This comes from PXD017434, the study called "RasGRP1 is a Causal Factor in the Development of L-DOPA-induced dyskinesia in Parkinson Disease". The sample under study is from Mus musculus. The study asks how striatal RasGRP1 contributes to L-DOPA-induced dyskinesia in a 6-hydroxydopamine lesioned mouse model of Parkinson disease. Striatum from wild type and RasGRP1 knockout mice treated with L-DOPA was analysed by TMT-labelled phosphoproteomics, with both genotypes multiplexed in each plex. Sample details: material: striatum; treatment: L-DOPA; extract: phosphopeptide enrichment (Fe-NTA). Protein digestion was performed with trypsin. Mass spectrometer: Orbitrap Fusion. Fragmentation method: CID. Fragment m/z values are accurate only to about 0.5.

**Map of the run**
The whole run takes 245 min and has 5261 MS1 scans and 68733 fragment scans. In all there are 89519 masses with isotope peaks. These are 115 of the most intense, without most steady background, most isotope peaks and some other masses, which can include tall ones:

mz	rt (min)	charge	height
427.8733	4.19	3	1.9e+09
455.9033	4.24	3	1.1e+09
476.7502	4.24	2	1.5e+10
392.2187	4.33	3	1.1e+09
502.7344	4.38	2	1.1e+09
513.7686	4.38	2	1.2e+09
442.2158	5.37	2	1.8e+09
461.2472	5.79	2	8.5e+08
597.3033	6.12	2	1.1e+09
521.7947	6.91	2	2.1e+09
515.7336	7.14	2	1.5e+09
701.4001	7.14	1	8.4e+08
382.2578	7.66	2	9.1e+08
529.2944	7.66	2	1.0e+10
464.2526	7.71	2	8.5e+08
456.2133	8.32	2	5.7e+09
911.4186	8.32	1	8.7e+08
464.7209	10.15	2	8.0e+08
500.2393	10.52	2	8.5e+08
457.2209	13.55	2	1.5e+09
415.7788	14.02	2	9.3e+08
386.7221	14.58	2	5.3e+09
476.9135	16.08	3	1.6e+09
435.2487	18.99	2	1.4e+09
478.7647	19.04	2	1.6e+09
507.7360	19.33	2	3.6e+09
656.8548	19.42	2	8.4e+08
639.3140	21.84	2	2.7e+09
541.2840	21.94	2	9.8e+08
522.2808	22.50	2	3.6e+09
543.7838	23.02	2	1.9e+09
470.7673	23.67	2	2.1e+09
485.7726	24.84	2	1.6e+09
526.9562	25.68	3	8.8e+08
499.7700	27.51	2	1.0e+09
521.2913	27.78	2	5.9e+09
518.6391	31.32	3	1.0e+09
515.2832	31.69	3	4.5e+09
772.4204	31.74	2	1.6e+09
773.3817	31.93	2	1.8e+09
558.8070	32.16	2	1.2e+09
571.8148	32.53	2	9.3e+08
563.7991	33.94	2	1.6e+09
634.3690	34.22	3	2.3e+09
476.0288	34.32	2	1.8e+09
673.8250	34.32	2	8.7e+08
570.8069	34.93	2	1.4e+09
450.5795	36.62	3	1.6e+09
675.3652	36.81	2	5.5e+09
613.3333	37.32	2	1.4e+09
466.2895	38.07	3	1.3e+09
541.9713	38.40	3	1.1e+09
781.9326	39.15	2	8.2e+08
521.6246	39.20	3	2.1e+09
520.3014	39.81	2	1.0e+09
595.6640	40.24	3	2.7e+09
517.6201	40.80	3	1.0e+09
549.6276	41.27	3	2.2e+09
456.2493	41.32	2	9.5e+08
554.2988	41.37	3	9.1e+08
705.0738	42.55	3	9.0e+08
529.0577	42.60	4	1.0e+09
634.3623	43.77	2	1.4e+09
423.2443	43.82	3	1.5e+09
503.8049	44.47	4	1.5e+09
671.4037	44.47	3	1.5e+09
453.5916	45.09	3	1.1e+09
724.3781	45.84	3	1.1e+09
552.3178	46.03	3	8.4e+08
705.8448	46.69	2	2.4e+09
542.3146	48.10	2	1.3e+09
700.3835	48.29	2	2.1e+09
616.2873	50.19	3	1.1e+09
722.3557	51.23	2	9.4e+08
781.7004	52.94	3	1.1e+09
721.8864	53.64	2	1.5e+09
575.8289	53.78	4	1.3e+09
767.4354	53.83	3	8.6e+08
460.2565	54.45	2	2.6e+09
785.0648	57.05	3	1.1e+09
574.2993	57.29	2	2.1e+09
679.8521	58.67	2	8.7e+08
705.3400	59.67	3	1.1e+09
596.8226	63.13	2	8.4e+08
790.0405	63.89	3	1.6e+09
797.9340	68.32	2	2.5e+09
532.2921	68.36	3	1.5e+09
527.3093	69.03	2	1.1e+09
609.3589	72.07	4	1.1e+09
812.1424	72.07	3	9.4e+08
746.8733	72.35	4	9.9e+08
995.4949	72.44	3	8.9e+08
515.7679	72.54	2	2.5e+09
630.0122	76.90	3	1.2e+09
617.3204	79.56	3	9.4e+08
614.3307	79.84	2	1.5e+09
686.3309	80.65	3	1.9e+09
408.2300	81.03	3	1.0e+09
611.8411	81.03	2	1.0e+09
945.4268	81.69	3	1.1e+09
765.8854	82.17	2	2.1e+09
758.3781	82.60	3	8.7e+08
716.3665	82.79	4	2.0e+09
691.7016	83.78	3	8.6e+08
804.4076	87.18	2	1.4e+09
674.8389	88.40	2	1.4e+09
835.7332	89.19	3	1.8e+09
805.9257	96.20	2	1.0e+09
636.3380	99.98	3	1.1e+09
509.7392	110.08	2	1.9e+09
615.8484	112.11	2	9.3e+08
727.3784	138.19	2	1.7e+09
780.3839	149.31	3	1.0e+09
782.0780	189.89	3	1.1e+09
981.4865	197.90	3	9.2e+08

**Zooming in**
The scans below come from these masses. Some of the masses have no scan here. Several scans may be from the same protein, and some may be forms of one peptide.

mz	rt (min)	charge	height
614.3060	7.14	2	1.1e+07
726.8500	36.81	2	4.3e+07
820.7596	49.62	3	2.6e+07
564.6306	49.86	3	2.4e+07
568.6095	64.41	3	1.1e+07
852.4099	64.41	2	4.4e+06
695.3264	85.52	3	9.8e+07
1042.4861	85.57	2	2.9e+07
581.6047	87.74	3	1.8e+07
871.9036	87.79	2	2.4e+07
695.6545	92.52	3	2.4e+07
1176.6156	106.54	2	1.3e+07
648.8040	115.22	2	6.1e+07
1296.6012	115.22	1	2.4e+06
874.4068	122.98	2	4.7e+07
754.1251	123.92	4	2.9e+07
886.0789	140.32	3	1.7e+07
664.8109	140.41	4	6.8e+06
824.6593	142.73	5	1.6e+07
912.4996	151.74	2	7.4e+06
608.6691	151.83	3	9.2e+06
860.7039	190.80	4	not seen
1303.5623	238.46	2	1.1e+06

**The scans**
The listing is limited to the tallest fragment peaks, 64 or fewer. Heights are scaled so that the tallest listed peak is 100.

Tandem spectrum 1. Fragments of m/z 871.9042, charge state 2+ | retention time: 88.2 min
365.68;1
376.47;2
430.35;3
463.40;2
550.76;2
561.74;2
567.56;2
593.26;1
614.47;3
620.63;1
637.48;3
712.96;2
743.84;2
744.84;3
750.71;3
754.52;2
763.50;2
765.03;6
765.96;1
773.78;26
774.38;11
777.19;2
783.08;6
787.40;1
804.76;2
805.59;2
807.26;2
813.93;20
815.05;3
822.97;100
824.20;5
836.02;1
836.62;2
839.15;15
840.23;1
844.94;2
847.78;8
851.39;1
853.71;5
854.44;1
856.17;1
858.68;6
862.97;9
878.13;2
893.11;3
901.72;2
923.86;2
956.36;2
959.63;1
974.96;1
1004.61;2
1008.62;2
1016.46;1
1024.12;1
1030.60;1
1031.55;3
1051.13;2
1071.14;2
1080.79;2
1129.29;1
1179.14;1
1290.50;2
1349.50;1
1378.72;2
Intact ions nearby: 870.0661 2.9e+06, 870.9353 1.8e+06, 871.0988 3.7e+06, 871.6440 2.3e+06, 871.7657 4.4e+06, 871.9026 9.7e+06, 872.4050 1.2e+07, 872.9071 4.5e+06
Peaks accounted for: 822.97: p-H3PO4++, 862.97: p-H2O++, 614.47: b4-H3PO4, 1031.55: y7, 430.35: b2, 637.48: y4, 463.40: y2, 376.47: y1, 1008.62: b7-H3PO4
Top candidate: [TMT6plex]-TVS[Phospho]DNS[Phospho]LSSSK[TMT6plex]
Reliability: high, 85%
Other possibilities: [TMT6plex]-T[Phospho]VSDNS[Phospho]LSSSK[TMT6plex], very low, 5%
The doubt is over which residue is modified.

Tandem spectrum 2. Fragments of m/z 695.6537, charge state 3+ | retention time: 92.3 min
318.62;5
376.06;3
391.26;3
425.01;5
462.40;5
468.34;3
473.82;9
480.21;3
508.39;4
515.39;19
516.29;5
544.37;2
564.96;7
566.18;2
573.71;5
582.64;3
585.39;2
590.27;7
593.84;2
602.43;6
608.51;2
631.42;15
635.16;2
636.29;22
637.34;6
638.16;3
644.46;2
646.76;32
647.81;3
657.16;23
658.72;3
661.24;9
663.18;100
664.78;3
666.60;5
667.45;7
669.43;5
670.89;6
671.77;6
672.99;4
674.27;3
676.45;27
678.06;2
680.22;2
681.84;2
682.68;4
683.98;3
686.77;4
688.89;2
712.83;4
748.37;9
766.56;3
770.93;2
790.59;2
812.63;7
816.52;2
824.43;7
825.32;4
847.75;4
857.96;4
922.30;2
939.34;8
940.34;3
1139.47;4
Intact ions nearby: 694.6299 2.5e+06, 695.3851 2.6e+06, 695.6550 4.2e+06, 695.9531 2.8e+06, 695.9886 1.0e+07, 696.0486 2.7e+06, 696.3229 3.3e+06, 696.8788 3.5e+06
Peaks accounted for: 663.18: p-H3PO4+++, 636.29: b4-H2O, 631.42: b9++, 661.24: y6, 748.37: b11++, 939.34: y8, 824.43: y7, 590.27: y5, 637.34: b4-H2O isotope, 825.32: y7 isotope, 712.83: b10++, 391.26: y3, 468.34: b7-H3PO4++, 940.34: y8 isotope, 816.52: y14++
Top candidate: [TMT6plex]-SHSLPN[Deamidated]S[Phospho]LDYAQASER
Reliability: low, 60%
Other possibilities: another sequence or form, low, 40%

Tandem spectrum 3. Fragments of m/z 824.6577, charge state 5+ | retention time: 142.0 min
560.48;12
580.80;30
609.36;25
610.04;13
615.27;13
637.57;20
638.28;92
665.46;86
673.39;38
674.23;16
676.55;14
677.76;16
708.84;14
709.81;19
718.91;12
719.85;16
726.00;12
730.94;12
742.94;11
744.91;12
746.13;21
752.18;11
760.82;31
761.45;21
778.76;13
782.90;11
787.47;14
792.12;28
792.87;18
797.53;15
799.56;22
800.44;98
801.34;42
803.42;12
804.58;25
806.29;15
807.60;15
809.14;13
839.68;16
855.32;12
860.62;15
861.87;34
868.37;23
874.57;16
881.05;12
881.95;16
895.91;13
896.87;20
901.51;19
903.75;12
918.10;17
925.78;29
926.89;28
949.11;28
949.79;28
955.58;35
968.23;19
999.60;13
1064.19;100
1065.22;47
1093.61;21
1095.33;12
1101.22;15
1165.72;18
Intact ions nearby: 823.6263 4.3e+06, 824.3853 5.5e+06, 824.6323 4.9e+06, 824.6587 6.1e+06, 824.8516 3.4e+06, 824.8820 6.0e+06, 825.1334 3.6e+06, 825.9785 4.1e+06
Peaks accounted for: none made
Top candidate: no confident match

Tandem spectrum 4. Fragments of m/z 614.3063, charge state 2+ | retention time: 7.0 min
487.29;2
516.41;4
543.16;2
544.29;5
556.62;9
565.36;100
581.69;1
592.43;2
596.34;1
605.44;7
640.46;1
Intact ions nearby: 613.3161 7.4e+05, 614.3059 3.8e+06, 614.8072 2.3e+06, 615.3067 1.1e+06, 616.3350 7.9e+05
Peaks accounted for: 565.36: p-H3PO4++, 605.44: p-H2O++, 544.29: b4-H2O
Top candidate: [TMT6plex]-TSGSRT[Phospho]PGR
Reliability: very low, 25%
Other possibilities: [TMT6plex]-TSGS[Phospho]RTPGR, very low, 15%; [TMT6plex]-TS[Phospho]GSRTPGR, very low, 10%; [TMT6plex]-T[Phospho]SGSRTPGR, very low, 5%; another sequence or form, low, 45%
The doubt is over which residue is modified.

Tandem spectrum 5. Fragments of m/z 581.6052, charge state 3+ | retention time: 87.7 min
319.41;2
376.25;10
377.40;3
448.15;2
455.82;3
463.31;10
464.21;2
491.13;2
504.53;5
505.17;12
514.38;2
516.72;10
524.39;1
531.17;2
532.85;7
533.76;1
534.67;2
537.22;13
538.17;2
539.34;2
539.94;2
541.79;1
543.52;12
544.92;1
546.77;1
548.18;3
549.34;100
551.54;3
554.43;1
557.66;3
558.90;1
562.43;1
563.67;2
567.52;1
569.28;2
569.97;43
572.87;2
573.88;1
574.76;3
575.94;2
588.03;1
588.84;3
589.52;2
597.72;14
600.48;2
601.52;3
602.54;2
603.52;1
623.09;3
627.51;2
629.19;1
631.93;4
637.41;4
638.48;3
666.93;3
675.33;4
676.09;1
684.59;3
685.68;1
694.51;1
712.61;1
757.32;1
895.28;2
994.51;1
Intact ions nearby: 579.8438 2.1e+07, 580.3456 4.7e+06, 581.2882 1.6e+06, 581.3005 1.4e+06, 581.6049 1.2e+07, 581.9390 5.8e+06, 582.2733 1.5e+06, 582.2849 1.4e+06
Peaks accounted for: 549.34: p-H3PO4+++, 597.72: b8++, 505.17: b7-H3PO4++, 516.72: y7++, 463.31: y2, 376.25: y1, 631.93: b9-H2O++, 675.33: b10-H2O++, 637.41: y4, 377.40: y1 isotope, 548.18: b8-H3PO4++, 464.21: y2 isotope
Top candidate: [TMT6plex]-TVS[Phospho]DNS[Phospho]LSSSK[TMT6plex]
Reliability: very low, 35%
Other possibilities: [TMT6plex]-T[Phospho]VSDNS[Phospho]LSSSK[TMT6plex], very low, 35%; [TMT6plex]-T[Phospho]VS[Phospho]DNSLSSSK[TMT6plex], very low, 20%
The doubt is over which residue is modified.

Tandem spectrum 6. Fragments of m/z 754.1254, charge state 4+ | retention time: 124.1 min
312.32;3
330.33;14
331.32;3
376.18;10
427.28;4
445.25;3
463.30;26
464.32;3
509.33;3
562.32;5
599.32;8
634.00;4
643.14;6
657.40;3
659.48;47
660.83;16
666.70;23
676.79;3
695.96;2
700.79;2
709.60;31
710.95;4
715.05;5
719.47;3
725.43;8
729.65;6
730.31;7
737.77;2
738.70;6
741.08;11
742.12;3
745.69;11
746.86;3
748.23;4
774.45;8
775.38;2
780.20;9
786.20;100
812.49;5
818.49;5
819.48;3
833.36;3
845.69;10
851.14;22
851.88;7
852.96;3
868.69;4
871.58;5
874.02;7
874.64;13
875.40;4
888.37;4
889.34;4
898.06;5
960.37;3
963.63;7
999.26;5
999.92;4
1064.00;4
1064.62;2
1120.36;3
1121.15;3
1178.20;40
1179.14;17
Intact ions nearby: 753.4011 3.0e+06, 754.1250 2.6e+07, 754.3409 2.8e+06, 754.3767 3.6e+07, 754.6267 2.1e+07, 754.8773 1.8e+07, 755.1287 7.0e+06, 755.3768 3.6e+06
Peaks accounted for: 786.20: y18+++, 659.48: y4, 1178.20: b16++, 709.60: b14+++, 463.30: y2, 666.70: b13+++ or y10-NH3++, 851.14: b18+++, 376.18: y1, 774.45: y5, 963.63: b12++, 562.32: y3, 898.06: b11++, 888.37: y6, 464.32: y2 isotope, 775.38: y5 isotope
Top candidate: [TMT6plex]-K[TMT6plex]AVS[Phospho]MHEVNMEMAENDPVSK[TMT6plex]
Reliability: very high, 99%

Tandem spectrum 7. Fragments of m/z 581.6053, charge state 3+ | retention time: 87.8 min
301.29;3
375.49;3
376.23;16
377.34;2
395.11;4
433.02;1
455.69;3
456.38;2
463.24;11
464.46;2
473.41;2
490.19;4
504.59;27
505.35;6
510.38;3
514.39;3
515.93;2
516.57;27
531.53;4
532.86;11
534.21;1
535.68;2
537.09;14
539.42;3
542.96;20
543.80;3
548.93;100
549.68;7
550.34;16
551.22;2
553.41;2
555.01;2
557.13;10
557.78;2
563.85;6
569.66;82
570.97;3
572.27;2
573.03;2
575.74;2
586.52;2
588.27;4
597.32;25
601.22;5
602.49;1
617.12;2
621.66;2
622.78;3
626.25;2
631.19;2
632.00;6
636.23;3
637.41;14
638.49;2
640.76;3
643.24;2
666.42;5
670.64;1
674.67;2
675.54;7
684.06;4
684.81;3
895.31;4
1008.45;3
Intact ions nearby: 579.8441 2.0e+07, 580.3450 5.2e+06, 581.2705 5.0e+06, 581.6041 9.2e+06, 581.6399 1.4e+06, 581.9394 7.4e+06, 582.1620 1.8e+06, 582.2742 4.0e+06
Peaks accounted for: 548.93: p-H3PO4+++, 504.59: b7-H3PO4++, 597.32: b8++, 376.23: y1, 550.34: y3, 637.41: y4, 463.24: y2, 895.31: b6-H3PO4, 1008.45: b7-H3PO4, 510.38: b2, 640.76: b9++, 377.34: y1 isotope, 551.22: y3 isotope, 638.49: y4 isotope
Top candidate: [TMT6plex]-T[Phospho]VS[Phospho]DNSLSSSK[TMT6plex]
Reliability: low, 45%
Other possibilities: [TMT6plex]-T[Phospho]VSDNS[Phospho]LSSSK[TMT6plex], very low, 35%; [TMT6plex]-TVS[Phospho]DNS[Phospho]LSSSK[TMT6plex], very low, 20%
The doubt is over which residue is modified.

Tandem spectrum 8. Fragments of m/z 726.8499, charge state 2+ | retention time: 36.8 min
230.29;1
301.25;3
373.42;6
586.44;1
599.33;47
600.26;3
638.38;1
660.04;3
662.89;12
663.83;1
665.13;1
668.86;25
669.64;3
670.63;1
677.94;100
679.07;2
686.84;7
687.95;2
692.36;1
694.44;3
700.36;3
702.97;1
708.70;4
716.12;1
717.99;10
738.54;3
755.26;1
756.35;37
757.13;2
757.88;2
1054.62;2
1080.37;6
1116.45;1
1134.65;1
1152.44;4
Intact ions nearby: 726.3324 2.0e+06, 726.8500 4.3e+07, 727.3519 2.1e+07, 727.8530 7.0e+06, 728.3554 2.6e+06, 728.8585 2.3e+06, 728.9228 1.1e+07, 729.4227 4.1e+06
Peaks accounted for: 677.94: p-H3PO4++, 599.33: y5, 756.35: b6-H3PO4, 717.99: p-H2O++, 1080.37: b8, 373.42: y3, 1152.44: y10, 600.26: y5 isotope, 301.25: b1, 700.36: y6
Top candidate: [TMT6plex]-APSTS[Phospho]TPEPTR
Reliability: moderate, 70%
Other possibilities: [TMT6plex]-APSTST[Phospho]PEPTR, very low, 15%; another sequence or form, very low, 15%
The doubt is over which residue is modified.

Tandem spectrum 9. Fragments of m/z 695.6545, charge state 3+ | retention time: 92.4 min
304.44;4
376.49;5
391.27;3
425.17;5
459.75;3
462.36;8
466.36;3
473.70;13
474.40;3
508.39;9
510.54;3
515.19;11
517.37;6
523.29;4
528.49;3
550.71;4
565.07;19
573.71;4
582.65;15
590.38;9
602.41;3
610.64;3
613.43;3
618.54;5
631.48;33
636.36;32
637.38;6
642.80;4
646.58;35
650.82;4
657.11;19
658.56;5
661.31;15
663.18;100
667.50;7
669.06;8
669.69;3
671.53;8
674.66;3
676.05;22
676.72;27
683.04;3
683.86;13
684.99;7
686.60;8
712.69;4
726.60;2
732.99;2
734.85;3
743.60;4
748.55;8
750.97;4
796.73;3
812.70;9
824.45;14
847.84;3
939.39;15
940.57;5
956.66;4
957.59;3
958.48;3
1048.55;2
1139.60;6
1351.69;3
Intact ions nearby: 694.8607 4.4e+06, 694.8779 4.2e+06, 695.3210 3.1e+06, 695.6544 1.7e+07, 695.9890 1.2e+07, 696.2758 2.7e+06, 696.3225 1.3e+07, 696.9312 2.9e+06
Peaks accounted for: 663.18: p-H3PO4+++, 631.48: b9++, 636.36: b4-H3PO4, 676.72: y12++, 565.07: b8-H2O++, 939.39: y8, 582.65: b9-H3PO4++, 661.31: y6, 824.45: y7, 473.70: b6++, 812.70: b12++, 590.38: y5, 508.39: b7-H2O++, 462.36: y4, 748.55: b11++, 637.38: b4-H3PO4 isotope, 1139.60: y10, 940.57: y8 isotope, 523.29: b3-H3PO4, 391.27: y3, 847.84: b13++, 1351.69: y12, 732.99: y13++, 1048.55: b8-H3PO4
Top candidate: [TMT6plex]-S[Phospho]HSLPN[Deamidated]SLDYAQASER
Reliability: moderate, 80%
Other possibilities: another sequence or form, very low, 20%

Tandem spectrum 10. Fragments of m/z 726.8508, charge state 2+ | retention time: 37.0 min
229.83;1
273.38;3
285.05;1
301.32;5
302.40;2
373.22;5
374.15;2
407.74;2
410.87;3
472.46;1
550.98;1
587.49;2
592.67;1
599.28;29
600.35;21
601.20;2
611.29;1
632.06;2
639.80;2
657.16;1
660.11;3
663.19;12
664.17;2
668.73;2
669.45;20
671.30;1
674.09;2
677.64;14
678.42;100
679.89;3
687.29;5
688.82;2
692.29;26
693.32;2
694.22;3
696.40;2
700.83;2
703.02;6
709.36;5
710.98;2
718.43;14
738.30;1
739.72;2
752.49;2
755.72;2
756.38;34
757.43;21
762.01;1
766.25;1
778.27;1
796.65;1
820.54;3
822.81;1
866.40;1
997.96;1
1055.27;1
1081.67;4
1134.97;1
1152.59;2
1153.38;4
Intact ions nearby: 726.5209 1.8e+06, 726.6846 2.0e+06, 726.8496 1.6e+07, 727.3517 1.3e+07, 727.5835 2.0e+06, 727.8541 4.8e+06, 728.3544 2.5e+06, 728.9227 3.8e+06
Peaks accounted for: 756.38: b6-H3PO4, 599.28: y5, 757.43: b6-H3PO4 isotope, 677.64: p-H3PO4++, 301.32: b1, 373.22: y3, 273.38: a1
Top candidate: [TMT6plex]-APSTST[Phospho]PEPTR
Reliability: very low, 35%
Other possibilities: [TMT6plex]-APSTS[Phospho]TPEPTR, very low, 20%; [TMT6plex]-APST[Phospho]STPEPTR, very low, 15%; [TMT6plex]-APS[Phospho]TSTPEPTR, very low, 15%
The doubt is over which residue is modified.

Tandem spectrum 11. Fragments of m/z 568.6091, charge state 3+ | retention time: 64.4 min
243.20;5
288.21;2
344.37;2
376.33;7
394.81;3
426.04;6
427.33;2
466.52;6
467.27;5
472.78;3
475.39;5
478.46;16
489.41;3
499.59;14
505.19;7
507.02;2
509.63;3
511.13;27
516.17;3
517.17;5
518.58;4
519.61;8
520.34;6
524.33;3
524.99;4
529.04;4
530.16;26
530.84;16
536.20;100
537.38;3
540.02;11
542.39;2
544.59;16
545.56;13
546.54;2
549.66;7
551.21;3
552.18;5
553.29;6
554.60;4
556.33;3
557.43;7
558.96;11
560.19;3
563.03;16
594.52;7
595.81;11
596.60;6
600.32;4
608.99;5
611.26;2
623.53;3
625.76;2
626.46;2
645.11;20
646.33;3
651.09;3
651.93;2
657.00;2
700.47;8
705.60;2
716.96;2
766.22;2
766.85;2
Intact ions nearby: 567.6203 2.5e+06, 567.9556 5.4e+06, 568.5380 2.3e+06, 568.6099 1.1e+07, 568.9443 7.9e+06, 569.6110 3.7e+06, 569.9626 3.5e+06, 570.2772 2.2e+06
Peaks accounted for: 536.20: p-H3PO4+++, 511.13: y11+++, 645.11: y9++, 563.03: p-H2O+++, 530.84: b9-H2O++, 558.96: y7++, 540.02: b9++, 595.81: y9-H3PO4++, 376.33: y1, 517.17: b4, 489.41: y2, 288.21: b2, 626.46: y3
Top candidate: [Acetyl]-MNQTAS[Phospho]VSHHIK[TMT6plex]
Reliability: high, 85%
Other possibilities: [Acetyl]-MNQTASVS[Phospho]HHIK[TMT6plex], very low, 5%
The doubt is over which residue is modified.

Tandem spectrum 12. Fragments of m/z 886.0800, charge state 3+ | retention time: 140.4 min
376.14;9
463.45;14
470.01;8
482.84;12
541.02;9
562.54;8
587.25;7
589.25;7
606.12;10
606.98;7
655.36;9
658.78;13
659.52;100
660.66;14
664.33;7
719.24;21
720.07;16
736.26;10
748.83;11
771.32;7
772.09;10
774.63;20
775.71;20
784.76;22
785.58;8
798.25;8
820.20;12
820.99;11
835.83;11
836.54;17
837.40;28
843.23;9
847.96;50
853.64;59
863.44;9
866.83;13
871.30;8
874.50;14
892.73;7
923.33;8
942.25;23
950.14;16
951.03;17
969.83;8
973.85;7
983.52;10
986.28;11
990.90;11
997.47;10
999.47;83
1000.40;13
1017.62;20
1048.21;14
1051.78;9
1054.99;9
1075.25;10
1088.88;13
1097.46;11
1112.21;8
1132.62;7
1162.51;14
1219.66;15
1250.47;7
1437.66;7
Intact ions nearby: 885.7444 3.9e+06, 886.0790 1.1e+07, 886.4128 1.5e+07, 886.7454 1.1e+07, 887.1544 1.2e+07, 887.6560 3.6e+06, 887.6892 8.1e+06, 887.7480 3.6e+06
Compared with scan 6, this peptide measures about 357.25 Da lighter. Recurring here: scan 6's y2, y3, y4 and y5. Shifted by that mass, divided by the ion's charge: that scan's b16++ to 999.47 (b15++ here).
Peaks accounted for: 659.52: y4, 999.47: b15++, 853.64: p-H3PO4+++, 942.25: b14++, 1017.62: y7, 774.63: y5, 1219.66: y9, 1048.21: b16++, 660.66: y4 isotope, 463.45: y2, 482.84: b6++, 1097.46: b17++, 606.12: b9-H3PO4++, 562.54: y3, 771.32: b12-H3PO4++, 589.25: b8++, 1437.66: b10
Top candidate: [TMT6plex]-AVS[Phospho]MHEVNMEMAENDPVSK[TMT6plex]
Reliability: very high, 99%

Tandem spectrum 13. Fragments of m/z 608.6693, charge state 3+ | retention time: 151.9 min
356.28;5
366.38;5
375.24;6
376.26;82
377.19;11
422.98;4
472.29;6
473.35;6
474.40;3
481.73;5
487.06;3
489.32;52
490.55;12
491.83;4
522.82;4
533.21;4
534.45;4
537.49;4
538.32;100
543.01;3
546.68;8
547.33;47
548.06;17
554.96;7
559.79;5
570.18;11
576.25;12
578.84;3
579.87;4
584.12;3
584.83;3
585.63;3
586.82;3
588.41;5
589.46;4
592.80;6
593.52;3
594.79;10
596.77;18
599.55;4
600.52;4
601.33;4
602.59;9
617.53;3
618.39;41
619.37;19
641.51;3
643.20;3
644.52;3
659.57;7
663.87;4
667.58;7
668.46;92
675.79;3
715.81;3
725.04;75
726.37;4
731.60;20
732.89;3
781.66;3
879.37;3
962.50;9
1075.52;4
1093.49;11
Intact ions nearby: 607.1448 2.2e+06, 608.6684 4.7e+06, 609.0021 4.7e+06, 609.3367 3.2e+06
Peaks accounted for: 538.32: b7-H2O++, 668.46: b9++, 376.26: y1, 725.04: b10++, 489.32: y2, 547.33: b7++, 618.39: y3, 731.60: y4, 576.25: p-H3PO4+++, 1093.49: b7, 377.19: y1 isotope, 594.79: b8-H2O++, 962.50: b6-H2O, 602.59: p-H2O+++, 472.29: y2-NH3, 1075.52: b7-H2O, 537.49: y7++, 879.37: b5
Top candidate: [TMT6plex]-EQS[Phospho]PQTLLELK[TMT6plex]
Reliability: very high, 99%

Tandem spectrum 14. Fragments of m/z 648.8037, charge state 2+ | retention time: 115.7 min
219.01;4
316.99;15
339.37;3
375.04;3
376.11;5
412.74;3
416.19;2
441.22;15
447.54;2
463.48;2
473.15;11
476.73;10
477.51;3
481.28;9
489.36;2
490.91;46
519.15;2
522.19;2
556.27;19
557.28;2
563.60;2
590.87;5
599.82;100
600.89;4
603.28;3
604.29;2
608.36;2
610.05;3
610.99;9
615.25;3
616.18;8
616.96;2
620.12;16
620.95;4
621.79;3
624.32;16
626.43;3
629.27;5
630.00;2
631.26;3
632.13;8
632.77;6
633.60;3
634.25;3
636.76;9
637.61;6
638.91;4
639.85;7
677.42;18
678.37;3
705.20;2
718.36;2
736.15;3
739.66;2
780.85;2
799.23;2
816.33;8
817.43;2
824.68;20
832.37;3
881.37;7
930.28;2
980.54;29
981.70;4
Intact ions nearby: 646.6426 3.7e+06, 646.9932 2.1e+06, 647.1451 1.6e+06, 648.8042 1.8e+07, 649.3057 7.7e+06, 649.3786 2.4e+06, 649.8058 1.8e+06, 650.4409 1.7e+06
Peaks accounted for: 599.82: p-H3PO4++, 490.91: b7++, 980.54: b7, 556.27: b8++, 677.42: b4, 620.12: y5, 316.99: y2, 441.22: b6++, 473.15: y4, 481.28: b2, 816.33: y7, 639.85: p-H2O++, 620.95: y5 isotope, 981.70: b7 isotope, 219.01: y2-H3PO4, 678.37: b4 isotope, 832.37: y8-H3PO4, 930.28: y8, 416.19: y3, 522.19: y5-H3PO4, 718.36: y7-H3PO4, 817.43: y7 isotope
Top candidate: [TMT6plex]-HNPVFGVMS[Phospho]
Reliability: very high, 99%

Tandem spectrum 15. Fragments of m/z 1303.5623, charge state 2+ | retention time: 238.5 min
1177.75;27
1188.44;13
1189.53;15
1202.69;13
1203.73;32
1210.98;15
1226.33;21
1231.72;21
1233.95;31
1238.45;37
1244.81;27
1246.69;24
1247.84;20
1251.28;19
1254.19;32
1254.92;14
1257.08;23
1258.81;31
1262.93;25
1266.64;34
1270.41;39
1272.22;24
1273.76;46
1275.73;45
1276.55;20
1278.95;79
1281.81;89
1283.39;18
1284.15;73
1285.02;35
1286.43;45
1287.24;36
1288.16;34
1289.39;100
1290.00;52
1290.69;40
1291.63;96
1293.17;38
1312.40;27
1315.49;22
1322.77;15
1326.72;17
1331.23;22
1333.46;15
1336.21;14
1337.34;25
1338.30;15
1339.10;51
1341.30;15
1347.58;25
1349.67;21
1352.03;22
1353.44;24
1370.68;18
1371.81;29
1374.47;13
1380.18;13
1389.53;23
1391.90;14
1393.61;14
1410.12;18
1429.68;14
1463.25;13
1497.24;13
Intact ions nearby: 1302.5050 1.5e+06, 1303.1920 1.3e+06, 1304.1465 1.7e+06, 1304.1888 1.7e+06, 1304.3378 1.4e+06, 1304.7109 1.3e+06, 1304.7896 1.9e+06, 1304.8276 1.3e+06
Peaks accounted for: 1254.19: p-H3PO4++
Top candidate: [TMT6plex]-ES[Phospho]PDGSYTEEQSQESEHK[TMT6plex] with an M+1 precursor
Reliability: very low, 15%
Other possibilities: [TMT6plex]-ESPDGSYTEEQ[Deamidated]SQES[Phospho]EHK[TMT6plex], very low, 15%; [TMT6plex]-ESPDGSYTEEQSQ[Deamidated]ES[Phospho]EHK[TMT6plex], very low, 15%; another sequence or form, low, 55%

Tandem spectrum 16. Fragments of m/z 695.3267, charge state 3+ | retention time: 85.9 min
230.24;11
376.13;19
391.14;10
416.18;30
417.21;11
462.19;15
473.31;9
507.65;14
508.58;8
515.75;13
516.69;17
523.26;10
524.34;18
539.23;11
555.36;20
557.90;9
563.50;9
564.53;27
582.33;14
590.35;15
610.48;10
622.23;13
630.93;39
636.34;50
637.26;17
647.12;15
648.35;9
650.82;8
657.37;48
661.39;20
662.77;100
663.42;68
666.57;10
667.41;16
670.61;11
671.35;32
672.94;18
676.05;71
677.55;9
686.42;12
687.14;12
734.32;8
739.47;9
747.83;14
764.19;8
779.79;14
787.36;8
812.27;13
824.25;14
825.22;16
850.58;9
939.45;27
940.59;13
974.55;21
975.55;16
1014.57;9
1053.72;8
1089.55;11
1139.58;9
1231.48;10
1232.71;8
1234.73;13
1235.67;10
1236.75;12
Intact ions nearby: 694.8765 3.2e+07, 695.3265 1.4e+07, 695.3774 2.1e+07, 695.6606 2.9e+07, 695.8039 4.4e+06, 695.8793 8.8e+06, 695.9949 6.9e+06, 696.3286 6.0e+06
Peaks accounted for: 662.77: p-H3PO4+++, 676.05: y12++, 636.34: b4-H3PO4, 630.93: b9++, 416.18: b5++, 564.53: b8-H2O++, 939.45: y8, 661.39: y6, 524.34: b8-H3PO4++, 637.26: b4-H3PO4 isotope, 516.69: b7++, 462.19: y4, 590.35: y5, 747.83: b11++, 940.59: y8 isotope, 391.14: y3, 523.26: b3-H3PO4, 473.31: b6++, 1014.57: b7-H2O, 1139.58: y10, 734.32: b4
Top candidate: [TMT6plex]-SHS[Phospho]LPNSLDYAQASER
Reliability: low, 55%
Other possibilities: [TMT6plex]-S[Phospho]HSLPNSLDYAQASER, low, 40%
The doubt is over which residue is modified.

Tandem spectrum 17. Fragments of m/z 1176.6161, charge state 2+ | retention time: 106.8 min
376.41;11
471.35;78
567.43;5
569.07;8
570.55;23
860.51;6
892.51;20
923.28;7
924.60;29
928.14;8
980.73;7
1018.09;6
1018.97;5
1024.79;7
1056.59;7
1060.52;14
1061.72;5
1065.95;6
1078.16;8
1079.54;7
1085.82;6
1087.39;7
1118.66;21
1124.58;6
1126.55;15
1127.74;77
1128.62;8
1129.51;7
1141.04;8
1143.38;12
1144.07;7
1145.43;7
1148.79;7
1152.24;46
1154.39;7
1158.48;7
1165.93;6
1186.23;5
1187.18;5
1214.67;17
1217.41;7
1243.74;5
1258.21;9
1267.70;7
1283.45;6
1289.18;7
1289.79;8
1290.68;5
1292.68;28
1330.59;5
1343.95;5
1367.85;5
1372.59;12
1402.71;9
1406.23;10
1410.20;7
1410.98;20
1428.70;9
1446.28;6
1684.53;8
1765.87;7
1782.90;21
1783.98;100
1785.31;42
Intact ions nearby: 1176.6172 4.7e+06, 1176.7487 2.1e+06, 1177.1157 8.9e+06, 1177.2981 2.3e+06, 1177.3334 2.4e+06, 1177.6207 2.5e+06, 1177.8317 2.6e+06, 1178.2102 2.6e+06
Peaks accounted for: 1783.98: y15, 471.35: b3-H3PO4, 1127.74: p-H3PO4++, 924.60: y6, 1292.68: y10, 570.55: y3, 1782.90: b15, 892.51: y15++, 1060.52: b8, 376.41: y1, 1428.70: b12, 1765.87: b15-NH3, 860.51: b6, 1124.58: y8, 1061.72: b8 isotope
Top candidate: [TMT6plex]-SAT[Phospho]PPPAEPASLPQEPPK[TMT6plex]
Reliability: low, 60%
Other possibilities: [TMT6plex]-S[Phospho]ATPPPAEPASLPQEPPK[TMT6plex], very low, 35%
The doubt is over which residue is modified.

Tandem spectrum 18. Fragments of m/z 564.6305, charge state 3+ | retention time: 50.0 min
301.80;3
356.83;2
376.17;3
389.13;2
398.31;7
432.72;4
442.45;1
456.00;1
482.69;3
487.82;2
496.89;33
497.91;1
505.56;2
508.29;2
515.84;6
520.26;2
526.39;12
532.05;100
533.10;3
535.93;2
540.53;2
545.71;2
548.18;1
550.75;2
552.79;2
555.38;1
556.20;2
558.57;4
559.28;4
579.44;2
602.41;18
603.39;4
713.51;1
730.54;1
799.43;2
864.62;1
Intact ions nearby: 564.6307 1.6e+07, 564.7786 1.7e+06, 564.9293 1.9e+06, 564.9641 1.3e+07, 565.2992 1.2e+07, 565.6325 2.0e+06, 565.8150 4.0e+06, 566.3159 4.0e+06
Peaks accounted for: 532.05: p-H3PO4+++, 496.89: b7-H3PO4++, 602.41: y3, 398.31: b5++, 432.72: b6-H3PO4++, 603.39: y3 isotope, 376.17: y1, 301.80: y3++, 579.44: b3
Top candidate: [TMT6plex]-IVHSES[Phospho]QPEK[TMT6plex]
Reliability: low, 55%
Other possibilities: [TMT6plex]-IVHS[Phospho]ESQPEK[TMT6plex], low, 45%
The doubt is over which residue is modified.

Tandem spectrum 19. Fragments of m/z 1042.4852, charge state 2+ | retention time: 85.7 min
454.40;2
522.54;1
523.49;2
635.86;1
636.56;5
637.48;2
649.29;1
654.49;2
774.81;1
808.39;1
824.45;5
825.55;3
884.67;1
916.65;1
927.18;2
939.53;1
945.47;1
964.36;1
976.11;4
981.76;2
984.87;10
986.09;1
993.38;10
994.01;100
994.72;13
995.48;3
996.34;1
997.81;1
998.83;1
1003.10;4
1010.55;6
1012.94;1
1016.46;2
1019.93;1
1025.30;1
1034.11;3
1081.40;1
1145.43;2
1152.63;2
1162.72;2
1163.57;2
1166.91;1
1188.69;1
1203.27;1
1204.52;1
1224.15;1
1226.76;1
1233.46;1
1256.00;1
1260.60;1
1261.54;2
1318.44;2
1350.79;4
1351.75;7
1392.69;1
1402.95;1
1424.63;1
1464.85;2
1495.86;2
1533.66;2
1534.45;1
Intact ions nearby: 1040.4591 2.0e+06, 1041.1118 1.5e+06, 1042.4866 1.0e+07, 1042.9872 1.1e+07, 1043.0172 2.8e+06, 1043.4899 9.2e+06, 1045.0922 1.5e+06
Peaks accounted for: 993.38: p-H3PO4++, 636.56: b4-H3PO4, 824.45: y7, 1350.79: y12, 1162.72: b9-H3PO4, 637.48: b4-H3PO4 isotope, 1163.57: b9-H3PO4 isotope, 523.49: b3-H3PO4
Top candidate: [TMT6plex]-SHS[Phospho]LPNSLDYAQASER
Reliability: moderate, 65%
Other possibilities: [TMT6plex]-S[Phospho]HSLPNSLDYAQASER, very low, 10%; [TMT6plex]-SHSLPNS[Phospho]LDYAQASER, very low, 10%
The doubt is over which residue is modified.

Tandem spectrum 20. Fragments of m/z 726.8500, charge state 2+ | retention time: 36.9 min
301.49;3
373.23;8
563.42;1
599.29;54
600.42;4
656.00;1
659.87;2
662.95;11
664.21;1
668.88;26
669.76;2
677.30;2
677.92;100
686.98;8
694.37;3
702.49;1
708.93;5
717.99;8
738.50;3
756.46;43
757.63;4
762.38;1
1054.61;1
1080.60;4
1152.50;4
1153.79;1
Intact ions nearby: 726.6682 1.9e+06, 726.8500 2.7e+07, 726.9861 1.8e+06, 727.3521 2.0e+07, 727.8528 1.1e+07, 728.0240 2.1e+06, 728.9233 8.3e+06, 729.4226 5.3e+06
Peaks accounted for: 677.92: p-H3PO4++, 599.29: y5, 756.46: b6-H3PO4, 373.23: y3, 717.99: p-H2O++, 1152.50: y10, 600.42: y5 isotope, 757.63: b6-H3PO4 isotope, 1080.60: b8, 1054.61: y10-H3PO4, 762.38: y6-H2O
Top candidate: [TMT6plex]-APSTST[Phospho]PEPTR
Reliability: moderate, 70%
Other possibilities: [TMT6plex]-APSTS[Phospho]TPEPTR, very low, 10%; [TMT6plex]-APS[Phospho]TSTPEPTR, very low, 5%; [TMT6plex]-APST[Phospho]STPEPTR, very low, 5%
The doubt is over which residue is modified.

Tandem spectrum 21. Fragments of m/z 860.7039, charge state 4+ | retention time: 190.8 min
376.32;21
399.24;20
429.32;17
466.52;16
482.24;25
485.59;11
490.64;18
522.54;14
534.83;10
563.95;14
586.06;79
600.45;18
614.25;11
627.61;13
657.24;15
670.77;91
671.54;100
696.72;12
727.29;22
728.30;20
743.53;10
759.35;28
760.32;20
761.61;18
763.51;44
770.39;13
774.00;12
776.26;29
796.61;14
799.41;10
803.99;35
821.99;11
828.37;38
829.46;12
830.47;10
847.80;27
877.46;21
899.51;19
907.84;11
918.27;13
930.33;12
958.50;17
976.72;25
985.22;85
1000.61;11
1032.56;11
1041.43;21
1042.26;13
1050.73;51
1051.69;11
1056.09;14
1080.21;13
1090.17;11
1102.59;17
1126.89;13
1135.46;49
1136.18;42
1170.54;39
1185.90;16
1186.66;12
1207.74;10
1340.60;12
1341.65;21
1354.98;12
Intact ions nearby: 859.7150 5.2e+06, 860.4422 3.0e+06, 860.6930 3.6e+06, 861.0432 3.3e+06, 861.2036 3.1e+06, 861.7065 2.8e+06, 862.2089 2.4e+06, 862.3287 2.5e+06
Peaks accounted for: 670.77: y12++, 985.22: b18-H2O++, 586.06: b10++, 1050.73: b19++, 1135.46: y21++, 1170.54: b10, 759.35: y7-H3PO4, 482.24: y4, 600.45: b4, 958.50: y8 or b17++, 429.32: y7++, 1185.90: y22++, 796.61: b6, 1340.60: y12, 1090.17: b20-H2O++, 907.84: b16++
Top candidate: [TMT6plex]-VISAPVSDATPDYAVVTALPPTSTPPT[Phospho]PPLR
Reliability: high, 85%
Other possibilities: another sequence or form, very low, 15%

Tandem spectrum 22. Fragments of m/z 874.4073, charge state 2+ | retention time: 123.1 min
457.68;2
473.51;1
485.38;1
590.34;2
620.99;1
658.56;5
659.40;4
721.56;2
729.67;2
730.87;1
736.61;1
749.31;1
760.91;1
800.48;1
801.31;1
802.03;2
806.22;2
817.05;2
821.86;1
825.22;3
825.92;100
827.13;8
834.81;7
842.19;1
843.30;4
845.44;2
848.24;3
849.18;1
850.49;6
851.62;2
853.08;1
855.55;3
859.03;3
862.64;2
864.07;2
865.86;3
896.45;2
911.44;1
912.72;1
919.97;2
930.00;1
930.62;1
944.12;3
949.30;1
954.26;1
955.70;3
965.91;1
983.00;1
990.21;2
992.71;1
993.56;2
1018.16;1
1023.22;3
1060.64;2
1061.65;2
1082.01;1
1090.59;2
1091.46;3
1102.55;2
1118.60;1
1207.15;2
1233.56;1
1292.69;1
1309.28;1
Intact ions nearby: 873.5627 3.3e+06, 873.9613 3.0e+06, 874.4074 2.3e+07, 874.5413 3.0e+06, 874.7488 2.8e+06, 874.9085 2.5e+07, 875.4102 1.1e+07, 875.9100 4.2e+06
Peaks accounted for: none made
Top candidate: unknown

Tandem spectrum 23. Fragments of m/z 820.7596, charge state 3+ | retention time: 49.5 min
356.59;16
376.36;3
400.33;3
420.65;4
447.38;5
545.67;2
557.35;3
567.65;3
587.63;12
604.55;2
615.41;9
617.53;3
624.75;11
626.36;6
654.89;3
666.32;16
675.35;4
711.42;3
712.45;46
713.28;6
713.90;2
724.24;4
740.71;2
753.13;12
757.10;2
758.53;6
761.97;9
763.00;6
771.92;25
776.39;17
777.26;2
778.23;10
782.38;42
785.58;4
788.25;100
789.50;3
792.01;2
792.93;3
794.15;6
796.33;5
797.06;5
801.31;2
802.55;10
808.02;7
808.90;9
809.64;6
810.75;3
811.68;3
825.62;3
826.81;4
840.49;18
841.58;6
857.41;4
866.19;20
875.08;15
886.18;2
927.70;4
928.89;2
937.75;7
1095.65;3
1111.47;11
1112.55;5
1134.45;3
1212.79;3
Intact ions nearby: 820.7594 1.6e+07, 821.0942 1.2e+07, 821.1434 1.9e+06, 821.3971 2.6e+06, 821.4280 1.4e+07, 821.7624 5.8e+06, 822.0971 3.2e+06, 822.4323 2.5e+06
Peaks accounted for: 788.25: p-H3PO4+++, 712.45: y5, 866.19: b14-H2O++, 840.49: y6 or b6-H3PO4, 666.32: b4-H2O or b10-H2O++, 356.59: y5++, 875.08: b14++, 753.13: y13-H2O++, 1111.47: y9, 624.75: b9++, 761.97: y13++ or b13-H3PO4++, 615.41: y4, 713.28: y5 isotope, 626.36: b10-H3PO4++, 1112.55: y9 isotope, 447.38: y2, 927.70: y7, 376.36: y1, 1212.79: y10, 1134.45: b8, 928.89: y7 isotope
Top candidate: [TMT6plex]-NSRPSS[Phospho]PVNTPSSQPPAAK[TMT6plex]
Reliability: moderate, 70%
Other possibilities: [TMT6plex]-NSRPSSPVNT[Phospho]PSSQPPAAK[TMT6plex], very low, 15%; [TMT6plex]-NSRPS[Phospho]SPVNTPSSQPPAAK[TMT6plex], very low, 5%; [TMT6plex]-NS[Phospho]RPSSPVNTPSSQPPAAK[TMT6plex], very low, 5%
The doubt is over which residue is modified.

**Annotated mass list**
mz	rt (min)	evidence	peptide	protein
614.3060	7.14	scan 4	[TMT6plex]-TSGSRT[Phospho]PGR (only a guess)	Adgrl3, if the peptide is right
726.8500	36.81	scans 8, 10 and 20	[TMT6plex]-APSTST[Phospho]PEPTR (site uncertain)	Enah
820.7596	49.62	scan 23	[TMT6plex]-NSRPSS[Phospho]PVNTPSSQPPAAK[TMT6plex] (site uncertain)	Enah
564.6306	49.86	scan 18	[TMT6plex]-IVHSES[Phospho]QPEK[TMT6plex] (site uncertain)	Shroom2
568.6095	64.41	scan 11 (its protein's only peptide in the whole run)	[Acetyl]-MNQTAS[Phospho]VSHHIK[TMT6plex] (site uncertain)	Dpp10 (rests on one peptide)
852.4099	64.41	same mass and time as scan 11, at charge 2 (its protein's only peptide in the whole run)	[Acetyl]-MNQTAS[Phospho]VSHHIK[TMT6plex] (site uncertain)	Dpp10 (rests on one peptide)
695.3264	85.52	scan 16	[TMT6plex]-SHS[Phospho]LPNSLDYAQASER (site uncertain)	Rmdn3
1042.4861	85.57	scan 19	[TMT6plex]-SHS[Phospho]LPNSLDYAQASER (site uncertain)	Rmdn3
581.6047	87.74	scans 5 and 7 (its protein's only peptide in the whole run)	[TMT6plex]-T[Phospho]VS[Phospho]DNSLSSSK[TMT6plex] (site uncertain)	Fnbp1 (rests on one peptide)
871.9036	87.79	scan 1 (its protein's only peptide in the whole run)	[TMT6plex]-TVS[Phospho]DNS[Phospho]LSSSK[TMT6plex] (site uncertain)	Fnbp1 (rests on one peptide)
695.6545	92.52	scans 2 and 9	[TMT6plex]-S[Phospho]HSLPN[Deamidated]SLDYAQASER (uncertain)	Rmdn3, if the peptide is right
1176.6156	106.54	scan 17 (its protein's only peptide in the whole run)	[TMT6plex]-SAT[Phospho]PPPAEPASLPQEPPK[TMT6plex] (site uncertain)	G3bp2 (rests on one peptide)
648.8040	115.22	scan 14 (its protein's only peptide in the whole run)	[TMT6plex]-HNPVFGVMS[Phospho]	Actr3 (or a close relative) (rests on one peptide)
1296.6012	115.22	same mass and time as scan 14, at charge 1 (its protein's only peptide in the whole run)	[TMT6plex]-HNPVFGVMS[Phospho]	Actr3 (or a close relative) (rests on one peptide)
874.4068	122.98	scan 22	unknown	-
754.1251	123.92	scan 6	[TMT6plex]-K[TMT6plex]AVS[Phospho]MHEVNMEMAENDPVSK[TMT6plex]	Slc8a1
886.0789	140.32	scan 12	[TMT6plex]-AVS[Phospho]MHEVNMEMAENDPVSK[TMT6plex]	Slc8a1
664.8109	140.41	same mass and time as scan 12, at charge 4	[TMT6plex]-AVS[Phospho]MHEVNMEMAENDPVSK[TMT6plex]	Slc8a1
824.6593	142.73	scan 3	unknown	-
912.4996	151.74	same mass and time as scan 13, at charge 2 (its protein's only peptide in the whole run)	[TMT6plex]-EQS[Phospho]PQTLLELK[TMT6plex]	Ppp1r16b (rests on one peptide)
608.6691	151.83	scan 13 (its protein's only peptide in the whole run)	[TMT6plex]-EQS[Phospho]PQTLLELK[TMT6plex]	Ppp1r16b (rests on one peptide)
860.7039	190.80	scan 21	[TMT6plex]-VISAPVSDATPDYAVVTALPPTSTPPT[Phospho]PPLR	Enah
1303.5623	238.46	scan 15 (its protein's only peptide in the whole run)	[TMT6plex]-ES[Phospho]PDGSYTEEQSQESEHK[TMT6plex] with an M+1 precursor (only a guess)	Fnbp1, if the peptide is right (rests on one peptide)

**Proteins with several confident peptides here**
- Scans 6 and 12: 2 peptides of Sodium/calcium exchanger 1 (Slc8a1, P70414). These scans cover residues 386-405 of its 970 residues.
- Scans 8, 10, 20, 21 and 23: 3 peptides of Protein enabled homolog (Enah, Q03173). These scans cover residues 289-319, 350-368 and 716-726 of its 802 residues.